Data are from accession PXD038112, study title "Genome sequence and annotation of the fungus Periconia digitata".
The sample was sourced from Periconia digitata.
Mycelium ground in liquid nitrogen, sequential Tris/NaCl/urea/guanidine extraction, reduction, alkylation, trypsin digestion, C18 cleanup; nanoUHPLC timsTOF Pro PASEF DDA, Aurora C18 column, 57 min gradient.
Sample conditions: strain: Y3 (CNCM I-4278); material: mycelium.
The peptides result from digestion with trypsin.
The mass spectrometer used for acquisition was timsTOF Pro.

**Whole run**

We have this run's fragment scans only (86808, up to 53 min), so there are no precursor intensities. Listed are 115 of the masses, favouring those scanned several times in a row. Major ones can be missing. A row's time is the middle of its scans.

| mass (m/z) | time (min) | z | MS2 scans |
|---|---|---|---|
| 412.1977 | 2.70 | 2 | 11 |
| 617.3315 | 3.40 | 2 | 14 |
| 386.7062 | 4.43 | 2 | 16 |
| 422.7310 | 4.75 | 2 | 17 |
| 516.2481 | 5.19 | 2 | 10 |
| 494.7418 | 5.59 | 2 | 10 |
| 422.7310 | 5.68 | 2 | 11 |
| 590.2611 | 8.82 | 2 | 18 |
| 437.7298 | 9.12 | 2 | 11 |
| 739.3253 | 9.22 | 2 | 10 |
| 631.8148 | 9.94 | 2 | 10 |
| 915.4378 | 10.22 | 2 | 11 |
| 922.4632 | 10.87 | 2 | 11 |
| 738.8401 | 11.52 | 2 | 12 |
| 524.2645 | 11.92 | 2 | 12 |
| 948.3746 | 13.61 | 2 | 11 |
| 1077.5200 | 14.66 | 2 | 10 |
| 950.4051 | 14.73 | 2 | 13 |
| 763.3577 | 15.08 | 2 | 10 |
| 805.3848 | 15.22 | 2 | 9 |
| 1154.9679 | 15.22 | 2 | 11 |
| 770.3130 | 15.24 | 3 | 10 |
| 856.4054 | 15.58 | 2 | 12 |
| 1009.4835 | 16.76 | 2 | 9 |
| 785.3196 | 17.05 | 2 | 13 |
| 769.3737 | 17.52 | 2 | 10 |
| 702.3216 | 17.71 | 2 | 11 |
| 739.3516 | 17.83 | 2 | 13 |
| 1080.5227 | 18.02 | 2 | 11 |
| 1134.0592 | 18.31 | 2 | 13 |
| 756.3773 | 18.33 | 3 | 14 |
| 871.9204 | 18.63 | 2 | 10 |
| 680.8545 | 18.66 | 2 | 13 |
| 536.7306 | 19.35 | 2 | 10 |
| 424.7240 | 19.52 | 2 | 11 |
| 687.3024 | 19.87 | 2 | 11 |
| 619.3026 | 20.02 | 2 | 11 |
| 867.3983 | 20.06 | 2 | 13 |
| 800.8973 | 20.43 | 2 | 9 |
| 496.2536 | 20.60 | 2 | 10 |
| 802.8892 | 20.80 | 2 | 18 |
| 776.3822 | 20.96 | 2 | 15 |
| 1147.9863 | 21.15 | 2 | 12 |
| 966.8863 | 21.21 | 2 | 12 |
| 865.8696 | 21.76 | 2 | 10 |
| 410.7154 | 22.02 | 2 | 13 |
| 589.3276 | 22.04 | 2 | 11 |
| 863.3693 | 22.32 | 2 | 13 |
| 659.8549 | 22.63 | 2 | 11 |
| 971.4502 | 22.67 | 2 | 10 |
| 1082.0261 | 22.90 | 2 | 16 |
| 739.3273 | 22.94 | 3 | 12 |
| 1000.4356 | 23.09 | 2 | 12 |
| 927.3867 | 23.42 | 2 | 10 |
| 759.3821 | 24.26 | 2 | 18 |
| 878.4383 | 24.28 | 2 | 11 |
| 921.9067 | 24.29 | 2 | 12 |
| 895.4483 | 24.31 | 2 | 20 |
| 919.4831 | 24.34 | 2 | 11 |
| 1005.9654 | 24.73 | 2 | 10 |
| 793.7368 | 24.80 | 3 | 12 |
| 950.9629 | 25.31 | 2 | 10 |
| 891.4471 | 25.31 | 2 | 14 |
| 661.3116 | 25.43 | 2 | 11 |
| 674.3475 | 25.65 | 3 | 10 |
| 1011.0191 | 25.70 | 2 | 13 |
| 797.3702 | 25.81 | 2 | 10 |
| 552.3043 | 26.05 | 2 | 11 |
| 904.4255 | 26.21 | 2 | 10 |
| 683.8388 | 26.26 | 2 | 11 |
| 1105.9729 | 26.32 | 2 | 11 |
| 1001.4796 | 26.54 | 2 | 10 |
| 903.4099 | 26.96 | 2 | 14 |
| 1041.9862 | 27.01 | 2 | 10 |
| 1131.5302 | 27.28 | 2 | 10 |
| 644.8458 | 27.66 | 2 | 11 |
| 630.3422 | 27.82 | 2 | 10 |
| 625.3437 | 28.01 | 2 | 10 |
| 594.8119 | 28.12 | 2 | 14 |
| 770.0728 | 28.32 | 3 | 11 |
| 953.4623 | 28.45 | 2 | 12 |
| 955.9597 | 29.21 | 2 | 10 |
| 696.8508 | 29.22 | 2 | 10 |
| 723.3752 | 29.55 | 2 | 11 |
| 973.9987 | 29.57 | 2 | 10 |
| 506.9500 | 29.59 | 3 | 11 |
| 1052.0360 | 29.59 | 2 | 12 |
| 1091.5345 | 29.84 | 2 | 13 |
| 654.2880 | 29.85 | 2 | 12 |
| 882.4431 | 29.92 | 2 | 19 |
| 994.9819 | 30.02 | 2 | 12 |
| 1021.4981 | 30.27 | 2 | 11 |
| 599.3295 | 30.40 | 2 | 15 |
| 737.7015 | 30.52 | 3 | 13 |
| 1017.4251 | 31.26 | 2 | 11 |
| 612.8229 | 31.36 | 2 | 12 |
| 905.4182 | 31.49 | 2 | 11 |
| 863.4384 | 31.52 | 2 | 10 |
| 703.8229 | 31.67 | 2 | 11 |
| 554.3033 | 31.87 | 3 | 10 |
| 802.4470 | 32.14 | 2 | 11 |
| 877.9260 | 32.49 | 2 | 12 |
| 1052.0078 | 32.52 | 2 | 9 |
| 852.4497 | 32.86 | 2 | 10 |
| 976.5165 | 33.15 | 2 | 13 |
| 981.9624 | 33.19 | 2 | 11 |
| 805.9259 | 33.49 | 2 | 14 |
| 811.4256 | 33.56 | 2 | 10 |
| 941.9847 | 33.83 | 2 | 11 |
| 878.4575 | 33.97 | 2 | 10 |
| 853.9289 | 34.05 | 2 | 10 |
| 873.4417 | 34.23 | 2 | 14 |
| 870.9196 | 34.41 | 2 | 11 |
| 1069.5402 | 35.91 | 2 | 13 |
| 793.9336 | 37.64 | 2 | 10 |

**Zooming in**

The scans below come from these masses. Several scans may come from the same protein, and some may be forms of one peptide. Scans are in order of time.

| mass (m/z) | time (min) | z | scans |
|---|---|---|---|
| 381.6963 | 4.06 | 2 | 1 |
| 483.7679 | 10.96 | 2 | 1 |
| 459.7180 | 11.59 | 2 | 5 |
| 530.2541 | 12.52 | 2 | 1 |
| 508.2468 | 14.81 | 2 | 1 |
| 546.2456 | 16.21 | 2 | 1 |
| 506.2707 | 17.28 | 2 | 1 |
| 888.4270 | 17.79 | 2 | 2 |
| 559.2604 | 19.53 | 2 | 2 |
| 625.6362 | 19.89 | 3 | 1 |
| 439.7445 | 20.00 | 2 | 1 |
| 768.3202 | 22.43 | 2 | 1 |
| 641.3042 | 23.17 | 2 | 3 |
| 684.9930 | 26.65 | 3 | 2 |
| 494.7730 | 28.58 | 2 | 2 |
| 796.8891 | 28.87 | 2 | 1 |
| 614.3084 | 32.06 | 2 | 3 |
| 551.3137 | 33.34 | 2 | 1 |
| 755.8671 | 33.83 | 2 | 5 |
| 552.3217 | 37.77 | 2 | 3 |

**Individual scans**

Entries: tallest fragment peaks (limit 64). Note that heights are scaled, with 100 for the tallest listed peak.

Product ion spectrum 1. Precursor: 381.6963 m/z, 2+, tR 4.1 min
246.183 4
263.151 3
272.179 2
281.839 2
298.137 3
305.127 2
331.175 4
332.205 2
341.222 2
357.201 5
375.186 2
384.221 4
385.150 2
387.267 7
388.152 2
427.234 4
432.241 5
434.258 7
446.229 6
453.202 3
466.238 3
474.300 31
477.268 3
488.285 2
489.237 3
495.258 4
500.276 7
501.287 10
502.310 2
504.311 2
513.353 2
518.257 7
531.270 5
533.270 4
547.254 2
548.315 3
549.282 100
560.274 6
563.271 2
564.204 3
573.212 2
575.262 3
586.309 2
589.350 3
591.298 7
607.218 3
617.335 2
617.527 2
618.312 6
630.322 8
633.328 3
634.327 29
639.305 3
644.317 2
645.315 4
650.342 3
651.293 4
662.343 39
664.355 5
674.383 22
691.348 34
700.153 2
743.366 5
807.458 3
Ranking:
- AGC(+57.02)SIVR (prob. 0.95)
Marked peaks: {"y3": 387.267, "y4": 474.300, "y5": 634.327, "y6": 691.348}

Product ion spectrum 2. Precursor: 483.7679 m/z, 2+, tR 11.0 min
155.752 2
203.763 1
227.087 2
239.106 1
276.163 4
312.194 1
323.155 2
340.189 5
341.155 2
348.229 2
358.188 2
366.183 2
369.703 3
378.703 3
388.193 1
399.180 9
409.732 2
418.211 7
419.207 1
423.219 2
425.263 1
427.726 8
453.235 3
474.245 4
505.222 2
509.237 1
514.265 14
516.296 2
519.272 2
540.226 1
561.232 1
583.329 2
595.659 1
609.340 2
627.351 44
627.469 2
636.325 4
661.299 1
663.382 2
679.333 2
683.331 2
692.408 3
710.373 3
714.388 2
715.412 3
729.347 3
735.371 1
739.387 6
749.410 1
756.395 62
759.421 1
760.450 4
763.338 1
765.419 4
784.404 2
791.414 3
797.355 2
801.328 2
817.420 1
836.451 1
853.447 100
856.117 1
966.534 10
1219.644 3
Ranking: no confident match

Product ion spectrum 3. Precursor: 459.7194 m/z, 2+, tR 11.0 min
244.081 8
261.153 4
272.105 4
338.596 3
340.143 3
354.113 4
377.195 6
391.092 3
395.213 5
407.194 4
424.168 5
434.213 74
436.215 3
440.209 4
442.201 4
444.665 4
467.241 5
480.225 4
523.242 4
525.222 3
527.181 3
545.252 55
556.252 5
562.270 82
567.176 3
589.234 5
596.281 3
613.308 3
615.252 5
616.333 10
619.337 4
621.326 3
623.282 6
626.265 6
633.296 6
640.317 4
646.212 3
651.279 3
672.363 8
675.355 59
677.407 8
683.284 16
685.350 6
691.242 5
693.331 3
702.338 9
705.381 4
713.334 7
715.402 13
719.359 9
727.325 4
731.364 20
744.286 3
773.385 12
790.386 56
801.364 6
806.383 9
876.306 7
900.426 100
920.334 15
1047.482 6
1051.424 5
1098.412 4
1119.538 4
Ranking:
- QDLQGAMR (prob. 0.99)
Marked peaks: {"y3": 377.195, "y4": 434.213, "y5": 562.270, "y6": 675.355, "y7": 790.386, "y5-17": 545.252, "b3-17": 340.143, "b5-17": 525.222}

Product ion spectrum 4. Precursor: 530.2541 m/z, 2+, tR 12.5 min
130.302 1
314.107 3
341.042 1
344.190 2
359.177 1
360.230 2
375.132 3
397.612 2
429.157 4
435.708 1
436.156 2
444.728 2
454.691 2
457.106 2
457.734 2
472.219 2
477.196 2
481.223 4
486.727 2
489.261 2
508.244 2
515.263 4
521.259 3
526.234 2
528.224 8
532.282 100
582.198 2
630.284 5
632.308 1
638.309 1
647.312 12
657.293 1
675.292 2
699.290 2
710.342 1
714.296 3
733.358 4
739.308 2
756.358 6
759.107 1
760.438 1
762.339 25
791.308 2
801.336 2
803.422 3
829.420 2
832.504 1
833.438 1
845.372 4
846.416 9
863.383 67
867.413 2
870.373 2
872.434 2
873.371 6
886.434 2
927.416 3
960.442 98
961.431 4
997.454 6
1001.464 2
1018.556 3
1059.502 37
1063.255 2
Ranking:
- VPTDDPPYR (prob. 0.99)
Marked peaks: {"y4": 532.282, "y5": 647.312, "y6": 762.339, "y7": 863.383, "y8": 960.442, "b5": 528.224, "y4-17": 515.263, "y5-17": 630.284, "y7-18": 845.372, "y8-17(2+)": 472.219, "prec-18(2+)": 521.259, "prec": 1059.502, "int. PTDD": 429.157}

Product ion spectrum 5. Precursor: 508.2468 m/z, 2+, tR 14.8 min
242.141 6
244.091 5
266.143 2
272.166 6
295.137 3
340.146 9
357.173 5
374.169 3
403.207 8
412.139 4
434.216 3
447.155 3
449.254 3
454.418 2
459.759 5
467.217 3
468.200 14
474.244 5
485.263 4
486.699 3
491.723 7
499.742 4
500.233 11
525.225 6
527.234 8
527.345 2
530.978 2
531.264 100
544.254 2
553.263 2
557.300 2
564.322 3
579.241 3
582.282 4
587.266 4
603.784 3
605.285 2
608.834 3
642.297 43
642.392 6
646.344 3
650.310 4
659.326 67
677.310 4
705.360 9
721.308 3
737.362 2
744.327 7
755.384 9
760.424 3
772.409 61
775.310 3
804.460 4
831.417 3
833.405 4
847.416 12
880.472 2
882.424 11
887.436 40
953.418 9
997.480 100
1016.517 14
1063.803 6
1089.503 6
Relative to scan 3, this peptide measures about 97.05 Da heavier. Moved by the same mass: scan 3's y3 to 474.244 (y4 here), y4 to 531.264 (y5 here), y5 to 659.326 (y6 here), y6 to 772.409 (y7 here), y7 to 887.436 (y8 here).
Ranking:
- QDLQGAMRP (prob. 0.99)
Marked peaks: {"y2": 272.166, "y3": 403.207, "y4": 474.244, "y5": 531.264, "y5(2+)": 266.143, "y6": 659.326, "y7": 772.409, "y8": 887.436, "b2": 244.091, "b3": 357.173, "b7": 744.327, "y6-17": 642.297, "y7-17": 755.384, "b3-17": 340.146, "b4-18": 467.217, "b4-17": 468.200, "b5-17": 525.225, "b8-18": 882.424, "prec-17(2+)": 499.742}

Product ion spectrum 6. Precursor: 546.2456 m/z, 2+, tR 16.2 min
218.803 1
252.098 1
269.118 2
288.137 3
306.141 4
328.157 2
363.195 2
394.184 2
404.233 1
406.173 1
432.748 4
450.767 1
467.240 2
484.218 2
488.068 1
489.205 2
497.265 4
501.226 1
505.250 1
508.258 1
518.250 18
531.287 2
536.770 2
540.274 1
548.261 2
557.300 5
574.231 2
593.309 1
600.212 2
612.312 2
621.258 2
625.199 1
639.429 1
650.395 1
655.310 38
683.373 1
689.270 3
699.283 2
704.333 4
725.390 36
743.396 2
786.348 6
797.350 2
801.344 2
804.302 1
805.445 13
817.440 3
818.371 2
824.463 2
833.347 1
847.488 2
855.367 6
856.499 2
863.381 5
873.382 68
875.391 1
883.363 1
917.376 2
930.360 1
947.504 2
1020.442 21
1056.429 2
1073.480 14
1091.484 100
Ranking:
- AFSMHDIDR (prob. 0.99)
Marked peaks: {"y4": 518.250, "y5": 655.310, "y5(2+)": 328.157, "y6": 786.348, "y7": 873.382, "y8": 1020.442, "b3": 306.141, "b5": 574.231, "b6": 689.270, "b8": 917.376, "y4-17": 501.226, "y7-18": 855.367, "b3-18": 288.137, "prec": 1091.484}

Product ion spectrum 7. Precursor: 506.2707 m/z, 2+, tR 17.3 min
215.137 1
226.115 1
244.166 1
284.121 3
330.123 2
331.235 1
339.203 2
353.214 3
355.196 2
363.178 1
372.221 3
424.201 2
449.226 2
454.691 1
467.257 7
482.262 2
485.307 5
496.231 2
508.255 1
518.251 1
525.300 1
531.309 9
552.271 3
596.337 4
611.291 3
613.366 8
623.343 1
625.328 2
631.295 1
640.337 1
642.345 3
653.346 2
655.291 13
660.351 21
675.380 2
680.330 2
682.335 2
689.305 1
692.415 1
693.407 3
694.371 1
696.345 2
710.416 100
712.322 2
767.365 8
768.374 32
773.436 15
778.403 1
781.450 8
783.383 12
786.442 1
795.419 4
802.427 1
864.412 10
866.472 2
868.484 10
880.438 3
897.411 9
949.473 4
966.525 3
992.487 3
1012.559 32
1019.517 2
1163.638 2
Ranking:
- (+42.01)-TSAPQIQPK (prob. 0.99)
Marked peaks: {"y2": 244.166, "y3": 372.221, "y4": 485.307, "y5": 613.366, "y6": 710.416, "y7": 781.450, "y8": 868.484, "b6": 640.337, "b7": 768.374, "y3-17": 355.196, "y5-17": 596.337, "b3-18": 284.121, "int. PQI": 339.203, "int. PQIQ": 467.257}

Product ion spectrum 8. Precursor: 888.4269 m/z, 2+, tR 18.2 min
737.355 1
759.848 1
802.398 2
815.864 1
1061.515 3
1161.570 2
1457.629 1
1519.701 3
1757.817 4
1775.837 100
Ranking:
- SAVTQEVSDQVYNHAK (prob. 0.60)
Marked peaks: {"y9": 1061.515, "y13(2+)": 759.848, "b8": 802.398}

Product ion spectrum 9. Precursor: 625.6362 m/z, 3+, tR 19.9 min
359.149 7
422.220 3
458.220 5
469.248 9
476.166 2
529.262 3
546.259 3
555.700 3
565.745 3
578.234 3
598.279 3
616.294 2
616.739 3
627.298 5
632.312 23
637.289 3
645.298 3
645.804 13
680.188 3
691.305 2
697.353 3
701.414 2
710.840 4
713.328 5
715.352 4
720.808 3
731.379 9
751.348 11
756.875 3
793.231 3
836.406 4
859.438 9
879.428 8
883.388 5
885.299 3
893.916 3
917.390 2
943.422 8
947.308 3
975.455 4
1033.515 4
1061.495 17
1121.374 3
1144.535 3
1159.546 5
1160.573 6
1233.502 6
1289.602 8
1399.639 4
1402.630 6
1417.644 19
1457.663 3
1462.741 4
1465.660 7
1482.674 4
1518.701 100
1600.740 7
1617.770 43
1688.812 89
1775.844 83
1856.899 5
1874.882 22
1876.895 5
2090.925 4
Ranking:
- VSAVTQEVSDQVYNHAK (prob. 0.99)
Marked peaks: {"y4": 469.248, "y5": 632.312, "y6": 731.379, "y7": 859.438, "y9": 1061.495, "y10": 1160.573, "y11": 1289.602, "y11(2+)": 645.298, "y12": 1417.644, "y13": 1518.701, "y14": 1617.770, "y15": 1688.812, "y16": 1775.844, "b7": 715.352, "b11": 1144.535, "y12-18": 1399.639, "y13-17(2+)": 751.348, "y14-17": 1600.740, "y15-17(2+)": 836.406, "y16-18(2+)": 879.428, "b7-18": 697.353, "int. VTQE": 458.220}

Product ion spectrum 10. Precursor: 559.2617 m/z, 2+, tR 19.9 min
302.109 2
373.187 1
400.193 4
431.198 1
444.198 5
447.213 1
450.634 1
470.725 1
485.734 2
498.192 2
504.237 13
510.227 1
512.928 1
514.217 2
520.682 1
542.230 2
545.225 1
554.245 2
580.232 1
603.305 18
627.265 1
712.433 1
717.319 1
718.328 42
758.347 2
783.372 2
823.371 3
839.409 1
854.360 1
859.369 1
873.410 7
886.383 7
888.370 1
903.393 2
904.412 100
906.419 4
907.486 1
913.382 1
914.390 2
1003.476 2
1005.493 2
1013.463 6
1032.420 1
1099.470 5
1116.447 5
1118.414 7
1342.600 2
Ranking:
- NVWDVGGQDK (prob. 0.99)
Marked peaks: {"y4": 447.213, "y5": 504.237, "y6": 603.305, "y7": 718.328, "y8": 904.412, "y9": 1003.476, "b3": 400.193, "y8-18": 886.383, "y8-17(2+)": 444.198, "b4-17": 498.192, "int. WD": 302.109}

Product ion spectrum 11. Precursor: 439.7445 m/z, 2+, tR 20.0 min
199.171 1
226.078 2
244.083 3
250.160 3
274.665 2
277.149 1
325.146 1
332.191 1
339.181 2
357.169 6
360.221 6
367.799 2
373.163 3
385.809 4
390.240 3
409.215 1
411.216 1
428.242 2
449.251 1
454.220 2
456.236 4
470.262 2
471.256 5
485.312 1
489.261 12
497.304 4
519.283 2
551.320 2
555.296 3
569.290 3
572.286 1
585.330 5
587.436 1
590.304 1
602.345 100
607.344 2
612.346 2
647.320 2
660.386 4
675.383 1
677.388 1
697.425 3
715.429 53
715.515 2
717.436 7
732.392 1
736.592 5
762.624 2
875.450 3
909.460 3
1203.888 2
Ranking:
- YLLENVK (prob. 0.99)
Marked peaks: {"y3": 360.221, "y4": 489.261, "y5": 602.345, "y6": 715.429, "b2": 277.149, "b3": 390.240, "b4": 519.283, "b6": 732.392, "y4-18": 471.256, "y5-17": 585.330, "y6-18": 697.425}

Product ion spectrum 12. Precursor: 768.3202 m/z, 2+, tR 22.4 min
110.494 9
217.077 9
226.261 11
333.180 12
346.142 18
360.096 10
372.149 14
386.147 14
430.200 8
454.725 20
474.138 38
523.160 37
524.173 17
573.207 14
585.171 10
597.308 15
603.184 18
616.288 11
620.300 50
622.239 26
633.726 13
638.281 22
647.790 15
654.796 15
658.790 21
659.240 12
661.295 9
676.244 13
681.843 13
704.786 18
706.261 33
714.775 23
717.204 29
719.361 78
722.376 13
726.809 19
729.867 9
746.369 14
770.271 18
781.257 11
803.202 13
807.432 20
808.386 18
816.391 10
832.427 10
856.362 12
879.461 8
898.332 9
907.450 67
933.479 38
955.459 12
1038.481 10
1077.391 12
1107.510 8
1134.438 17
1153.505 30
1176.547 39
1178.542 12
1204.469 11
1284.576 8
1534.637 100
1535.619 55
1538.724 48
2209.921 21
Ranking:
- DEDAGDDVVSEATGR (prob. 0.90)
Marked peaks: {"y6": 620.300, "y7": 719.361, "y9": 933.479, "y12": 1176.547, "b6": 603.184, "b6-18": 585.171, "b9-18": 898.332}

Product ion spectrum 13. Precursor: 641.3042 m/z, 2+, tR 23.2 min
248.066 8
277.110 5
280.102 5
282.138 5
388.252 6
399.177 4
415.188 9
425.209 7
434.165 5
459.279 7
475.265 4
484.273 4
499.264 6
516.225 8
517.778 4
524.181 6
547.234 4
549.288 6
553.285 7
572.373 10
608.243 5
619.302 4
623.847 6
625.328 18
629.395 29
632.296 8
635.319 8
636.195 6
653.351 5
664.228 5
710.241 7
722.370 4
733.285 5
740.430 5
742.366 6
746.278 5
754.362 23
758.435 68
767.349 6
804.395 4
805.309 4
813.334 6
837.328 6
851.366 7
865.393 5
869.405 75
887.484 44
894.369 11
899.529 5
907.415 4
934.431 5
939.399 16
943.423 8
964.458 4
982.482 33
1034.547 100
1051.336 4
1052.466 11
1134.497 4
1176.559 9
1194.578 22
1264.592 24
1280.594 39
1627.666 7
Ranking:
- SC(+57.02)FEEGLAIQK (prob. 0.99)
Marked peaks: {"y3": 388.252, "y5": 572.373, "y6": 629.395, "y7": 758.435, "y8": 887.484, "y9": 1034.547, "y9(2+)": 517.778, "y10": 1194.578, "b2": 248.066, "b4": 524.181, "b6": 710.241, "b8": 894.369, "y7-18": 740.430, "y10-18": 1176.559, "b7-18": 805.309, "prec-18(2+)": 632.296}
Likely interfering peptide: DGEIDESLYSR/2 at m/z 642.29, with y3 425.209, y5 625.328, b7 746.278, y8 982.482

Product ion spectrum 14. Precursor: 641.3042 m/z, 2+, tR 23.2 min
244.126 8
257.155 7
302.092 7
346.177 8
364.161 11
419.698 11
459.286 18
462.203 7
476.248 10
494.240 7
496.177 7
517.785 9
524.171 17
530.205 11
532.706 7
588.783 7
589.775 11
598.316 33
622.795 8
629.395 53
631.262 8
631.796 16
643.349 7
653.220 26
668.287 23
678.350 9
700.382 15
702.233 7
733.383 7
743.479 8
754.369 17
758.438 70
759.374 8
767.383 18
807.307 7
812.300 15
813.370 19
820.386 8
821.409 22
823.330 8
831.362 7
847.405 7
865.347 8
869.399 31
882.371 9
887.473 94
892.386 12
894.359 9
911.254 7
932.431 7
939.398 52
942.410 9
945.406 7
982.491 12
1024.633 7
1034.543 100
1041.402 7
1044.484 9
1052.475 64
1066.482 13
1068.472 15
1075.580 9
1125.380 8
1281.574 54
Same precursor as scan 13 and at about the same time. The peaks in common include scan 13's b4, b8, y6, y7, y8, y9 and y9(2+).
Ranking:
- SC(+57.02)FEEGLAIQK (prob. 0.99)
Marked peaks: {"y4": 459.286, "y6": 629.395, "y7": 758.438, "y8": 887.473, "y9": 1034.543, "y9(2+)": 517.785, "b4": 524.171, "b5": 653.220, "b7": 823.330, "b8": 894.359, "y10-18(2+)": 588.783}

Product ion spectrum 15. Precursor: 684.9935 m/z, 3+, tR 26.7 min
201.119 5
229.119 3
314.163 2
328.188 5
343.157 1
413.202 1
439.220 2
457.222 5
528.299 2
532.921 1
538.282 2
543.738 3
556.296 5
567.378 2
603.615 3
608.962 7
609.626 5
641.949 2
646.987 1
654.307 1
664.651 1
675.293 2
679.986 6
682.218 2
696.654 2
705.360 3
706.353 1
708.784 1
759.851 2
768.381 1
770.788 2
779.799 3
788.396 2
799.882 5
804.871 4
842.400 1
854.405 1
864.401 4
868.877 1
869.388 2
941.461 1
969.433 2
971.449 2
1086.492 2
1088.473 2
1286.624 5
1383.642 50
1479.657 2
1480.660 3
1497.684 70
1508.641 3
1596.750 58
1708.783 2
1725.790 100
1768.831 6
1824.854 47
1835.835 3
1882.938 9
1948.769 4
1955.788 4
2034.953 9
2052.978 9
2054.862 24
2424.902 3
Ranking:
- DLVEVNPSLDEHGASDTVR (prob. 0.99)
Marked peaks: {"y7": 705.360, "y8": 842.400, "y9": 971.449, "y10": 1086.492, "y10(2+)": 543.738, "y13": 1383.642, "y14": 1497.684, "y15": 1596.750, "y16": 1725.790, "y17": 1824.854, "y17(3+)": 608.962, "b2": 229.119, "b3": 328.188, "b4": 457.222, "b5": 556.296, "y8-17(2+)": 413.202, "y14-18": 1479.657, "y14-17": 1480.660, "y16-17": 1708.783, "y16-18(2+)": 854.405, "b4-18": 439.220, "b5-18": 538.282, "a2": 201.119, "a5": 528.299, "prec": 2052.978, "int. EVN": 343.157}

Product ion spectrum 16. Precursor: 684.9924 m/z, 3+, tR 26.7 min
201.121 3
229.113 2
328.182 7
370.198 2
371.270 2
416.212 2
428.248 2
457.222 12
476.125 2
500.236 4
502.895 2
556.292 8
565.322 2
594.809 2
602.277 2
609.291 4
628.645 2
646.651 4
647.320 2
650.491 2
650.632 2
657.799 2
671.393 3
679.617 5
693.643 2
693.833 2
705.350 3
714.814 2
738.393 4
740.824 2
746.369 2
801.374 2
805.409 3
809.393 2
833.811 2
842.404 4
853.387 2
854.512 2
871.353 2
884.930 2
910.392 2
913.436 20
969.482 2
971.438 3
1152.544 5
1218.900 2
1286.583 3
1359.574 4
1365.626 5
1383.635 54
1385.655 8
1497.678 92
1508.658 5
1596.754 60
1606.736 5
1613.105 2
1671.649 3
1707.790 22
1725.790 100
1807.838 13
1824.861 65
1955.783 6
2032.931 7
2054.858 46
Same precursor as scan 15 and at about the same time. Shared peaks include scan 15's y7, y8, y9, y13, y14, y15, y16 and y17.
Ranking:
- DLVEVNPSLDEHGASDTVR (prob. 0.99)
Marked peaks: {"y7": 705.350, "y8": 842.404, "y9": 971.438, "y12": 1286.583, "y13": 1383.635, "y14": 1497.678, "y15": 1596.754, "y16": 1725.790, "y17": 1824.861, "y18(2+)": 969.482, "y18(3+)": 646.651, "b2": 229.113, "b3": 328.182, "b4": 457.222, "b5": 556.292, "y13-18": 1365.626, "y14-17(2+)": 740.824, "y16-18": 1707.790, "y17-17": 1807.838, "a2": 201.121}

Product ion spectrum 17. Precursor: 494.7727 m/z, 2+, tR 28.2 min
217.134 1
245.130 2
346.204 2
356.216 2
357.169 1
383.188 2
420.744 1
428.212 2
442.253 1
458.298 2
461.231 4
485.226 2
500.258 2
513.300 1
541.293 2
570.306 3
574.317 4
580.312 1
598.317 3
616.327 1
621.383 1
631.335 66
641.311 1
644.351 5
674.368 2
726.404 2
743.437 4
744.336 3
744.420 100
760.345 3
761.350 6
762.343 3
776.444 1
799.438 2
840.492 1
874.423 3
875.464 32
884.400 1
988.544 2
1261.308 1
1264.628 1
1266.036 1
Ranking:
- LMLGLDAAGK (prob. 0.99)
Marked peaks: {"y4": 346.204, "y5": 461.231, "y6": 574.317, "y7": 631.335, "y8": 744.420, "y9": 875.464, "b2": 245.130, "y8-18": 726.404, "a2": 217.134, "prec": 988.544}

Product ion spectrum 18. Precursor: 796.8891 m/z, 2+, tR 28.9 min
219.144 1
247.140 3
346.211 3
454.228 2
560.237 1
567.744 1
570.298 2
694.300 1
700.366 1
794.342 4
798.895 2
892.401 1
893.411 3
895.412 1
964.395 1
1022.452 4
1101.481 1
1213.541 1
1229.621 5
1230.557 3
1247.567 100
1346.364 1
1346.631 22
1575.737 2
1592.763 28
Ranking: none found

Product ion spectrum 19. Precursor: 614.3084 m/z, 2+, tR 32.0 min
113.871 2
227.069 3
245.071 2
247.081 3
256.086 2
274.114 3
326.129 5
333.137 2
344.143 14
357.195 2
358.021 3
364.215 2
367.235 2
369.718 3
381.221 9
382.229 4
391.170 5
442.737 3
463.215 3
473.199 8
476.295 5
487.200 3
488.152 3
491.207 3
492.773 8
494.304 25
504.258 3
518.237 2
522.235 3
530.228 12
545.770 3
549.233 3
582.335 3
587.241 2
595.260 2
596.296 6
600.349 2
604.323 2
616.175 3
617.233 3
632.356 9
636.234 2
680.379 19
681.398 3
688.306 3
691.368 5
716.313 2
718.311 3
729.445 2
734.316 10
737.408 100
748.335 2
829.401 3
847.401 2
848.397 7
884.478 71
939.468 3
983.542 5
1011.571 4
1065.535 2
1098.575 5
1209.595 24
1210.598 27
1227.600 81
Ranking:
- EDVFGWIKPH (prob. 0.99)
Marked peaks: {"y3": 381.221, "y4": 494.304, "y5": 680.379, "y6": 737.408, "y7": 884.478, "y7(2+)": 442.737, "y8": 983.542, "y9": 1098.575, "b2": 245.071, "b3": 344.143, "b4": 491.207, "b6": 734.316, "b7": 847.401, "y4-18": 476.295, "b2-18": 227.069, "b3-18": 326.129, "b4-18": 473.199, "b5-18": 530.228, "b6-18": 716.313, "b7-18": 829.401, "a4": 463.215, "int. FGWI": 504.258}

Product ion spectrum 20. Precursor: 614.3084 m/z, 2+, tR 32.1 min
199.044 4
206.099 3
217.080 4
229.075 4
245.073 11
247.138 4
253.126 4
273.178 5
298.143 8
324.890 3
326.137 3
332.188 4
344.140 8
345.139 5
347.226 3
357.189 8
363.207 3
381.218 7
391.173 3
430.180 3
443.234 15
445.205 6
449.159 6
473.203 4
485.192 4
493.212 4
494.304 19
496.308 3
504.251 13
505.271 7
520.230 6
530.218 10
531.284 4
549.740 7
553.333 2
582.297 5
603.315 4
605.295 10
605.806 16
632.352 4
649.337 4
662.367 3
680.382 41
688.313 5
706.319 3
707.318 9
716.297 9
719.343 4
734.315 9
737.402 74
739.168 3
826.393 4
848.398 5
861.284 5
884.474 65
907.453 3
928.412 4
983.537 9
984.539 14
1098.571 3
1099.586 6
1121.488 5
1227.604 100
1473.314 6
Same precursor as scan 19 and at about the same time. Shared peaks include that scan's b6, y3, y4, y5, y6, y7, y8 and y9.
Ranking:
- EDVFGWIKPH (prob. 0.99)
Marked peaks: {"y2": 253.126, "y3": 381.218, "y4": 494.304, "y5": 680.382, "y6": 737.402, "y7": 884.474, "y8": 983.537, "y9": 1098.571, "b2": 245.073, "b3": 344.140, "b6": 734.315, "y5-17(2+)": 332.188, "b3-18": 326.137, "b4-18": 473.203, "b5-18": 530.218, "b6-18": 716.297, "a2": 217.080, "prec-18(2+)": 605.295, "prec-17(2+)": 605.806, "prec": 1227.604, "int. GWI": 357.189, "int. FGW": 391.173}

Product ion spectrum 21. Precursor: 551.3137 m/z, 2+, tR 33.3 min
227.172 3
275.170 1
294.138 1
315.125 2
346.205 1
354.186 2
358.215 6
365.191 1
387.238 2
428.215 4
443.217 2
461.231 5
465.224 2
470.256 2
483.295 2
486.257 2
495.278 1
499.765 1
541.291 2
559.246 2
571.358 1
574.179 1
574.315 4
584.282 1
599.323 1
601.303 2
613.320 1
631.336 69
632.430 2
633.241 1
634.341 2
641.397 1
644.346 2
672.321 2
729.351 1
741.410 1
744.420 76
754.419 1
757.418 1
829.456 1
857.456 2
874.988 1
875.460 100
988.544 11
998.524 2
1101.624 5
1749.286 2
Against scan 17, the neutral mass is about 113.08 Da heavier. Shared peaks include scan 17's y4, y5, y6, y7, y8 and y9. Moved by the same mass: that scan's b2 to 358.215 (b3 here).
Ranking:
- LLMLGLDAAGK (prob. 0.99)
Marked peaks: {"y3": 275.170, "y4": 346.205, "y5": 461.231, "y6": 574.315, "y7": 631.336, "y8": 744.420, "y9": 875.460, "y10": 988.544, "b2": 227.172, "b3": 358.215, "b6": 641.397, "y5-18": 443.217, "y7-18": 613.320, "y9-18": 857.456, "y10-17(2+)": 486.257, "prec": 1101.624, "int. DAAG": 315.125}

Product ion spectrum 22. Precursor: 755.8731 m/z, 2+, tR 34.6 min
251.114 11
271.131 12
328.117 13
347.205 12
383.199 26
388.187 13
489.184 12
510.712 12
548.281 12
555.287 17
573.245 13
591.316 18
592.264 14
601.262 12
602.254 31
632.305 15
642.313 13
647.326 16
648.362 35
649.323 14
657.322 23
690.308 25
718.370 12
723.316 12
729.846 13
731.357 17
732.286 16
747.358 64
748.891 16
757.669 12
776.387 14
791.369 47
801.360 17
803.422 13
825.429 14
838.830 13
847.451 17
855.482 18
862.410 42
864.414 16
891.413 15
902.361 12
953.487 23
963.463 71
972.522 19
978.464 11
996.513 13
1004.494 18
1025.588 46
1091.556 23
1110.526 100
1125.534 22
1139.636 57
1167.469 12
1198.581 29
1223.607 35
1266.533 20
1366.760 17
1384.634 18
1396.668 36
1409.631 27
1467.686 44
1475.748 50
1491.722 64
Ranking: no peptide assigned

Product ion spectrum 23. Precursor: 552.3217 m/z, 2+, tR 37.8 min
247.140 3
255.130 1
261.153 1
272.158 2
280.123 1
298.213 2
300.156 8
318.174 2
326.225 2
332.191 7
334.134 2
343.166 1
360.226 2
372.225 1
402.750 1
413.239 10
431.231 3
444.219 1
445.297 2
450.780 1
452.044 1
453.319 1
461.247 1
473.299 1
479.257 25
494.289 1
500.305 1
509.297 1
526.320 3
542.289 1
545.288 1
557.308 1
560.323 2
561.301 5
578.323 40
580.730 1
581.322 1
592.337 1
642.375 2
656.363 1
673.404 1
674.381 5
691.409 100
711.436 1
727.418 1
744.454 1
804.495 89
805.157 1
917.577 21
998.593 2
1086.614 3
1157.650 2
Ranking:
- DALLLVFANK (prob. 0.99)
Marked peaks: {"y2": 261.153, "y3": 332.191, "y4": 479.257, "y5": 578.323, "y6": 691.409, "y7": 804.495, "y7(2+)": 402.750, "y8": 917.577, "b3": 300.156, "b4": 413.239, "b5": 526.320, "y4-18": 461.247, "y5-17": 561.301, "y6-17": 674.381, "y8-17(2+)": 450.780, "a3": 272.158, "int. ALL": 298.213, "int. LVF": 360.226}

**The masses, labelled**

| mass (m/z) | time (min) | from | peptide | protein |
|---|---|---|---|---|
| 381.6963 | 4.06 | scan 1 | AGC(+57.02)SIVR | Arginase (A0A9W4XVK1) |
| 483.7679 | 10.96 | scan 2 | unlabelled | - |
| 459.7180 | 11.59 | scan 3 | QDLQGAMR | ADP-ribosylation factor 6 (A0A9W4UDE7) |
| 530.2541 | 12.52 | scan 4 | VPTDDPPYR | Arginase (A0A9W4XVK1) |
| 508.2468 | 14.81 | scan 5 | QDLQGAMRP | ADP-ribosylation factor 6 (A0A9W4UDE7) |
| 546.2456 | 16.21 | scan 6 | AFSMHDIDR | Arginase (A0A9W4XVK1) |
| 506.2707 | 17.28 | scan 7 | (+42.01)-TSAPQIQPK | Arginase (A0A9W4XVK1) |
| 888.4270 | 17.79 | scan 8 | SAVTQEVSDQVYNHAK (uncertain) | Arginase (A0A9W4XVK1), if the peptide is right |
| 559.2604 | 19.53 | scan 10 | NVWDVGGQDK | ADP-ribosylation factor 6 (A0A9W4UDE7) |
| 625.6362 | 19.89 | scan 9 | VSAVTQEVSDQVYNHAK | Arginase (A0A9W4XVK1) |
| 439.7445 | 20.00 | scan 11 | YLLENVK | Uncharacterized protein (A0A9W4UCF8) |
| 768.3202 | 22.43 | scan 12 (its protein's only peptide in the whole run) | DEDAGDDVVSEATGR | Cyclin-domain-containing protein (A0A9W4U8T2) (rests on one peptide) |
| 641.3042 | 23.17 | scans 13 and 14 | SC(+57.02)FEEGLAIQK | Uncharacterized protein (A0A9W4UCF8) |
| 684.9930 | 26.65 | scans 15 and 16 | DLVEVNPSLDEHGASDTVR | Arginase (A0A9W4XVK1) |
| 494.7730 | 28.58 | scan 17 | LMLGLDAAGK | ADP-ribosylation factor 6 (A0A9W4UDE7) |
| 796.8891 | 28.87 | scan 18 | unlabelled | - |
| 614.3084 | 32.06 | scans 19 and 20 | EDVFGWIKPH | Arginase (A0A9W4XVK1) |
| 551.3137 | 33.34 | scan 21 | LLMLGLDAAGK | ADP-ribosylation factor 6 (A0A9W4UDE7) |
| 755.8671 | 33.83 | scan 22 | unlabelled | - |
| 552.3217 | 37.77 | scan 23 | DALLLVFANK | ADP-ribosylation factor 6 (A0A9W4UDE7) |

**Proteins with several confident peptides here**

- Scans 1, 4, 6, 7, 9, 15, 16, 19 and 20: 7 peptides of Arginase (PDIGIT_LOCUS7705, A0A9W4XVK1). These scans cover residues 2-10, 71-79, 87-103, 176-185, 216-224 and 291-316 of its 324 residues. Scan 8 may belong here too.
- Scans 3, 5, 10, 17, 21 and 23: 6 peptides of ADP-ribosylation factor 6 (PDIGIT_LOCUS5717, A0A9W4UDE7). These scans cover residues 20-30, 64-73 and 118-136 of its 183 residues.
- Scans 11, 13 and 14: 2 peptides of Uncharacterized protein (PDIGIT_LOCUS6499, A0A9W4UCF8). These scans cover residues 20-26 and 69-79 of its 101 residues.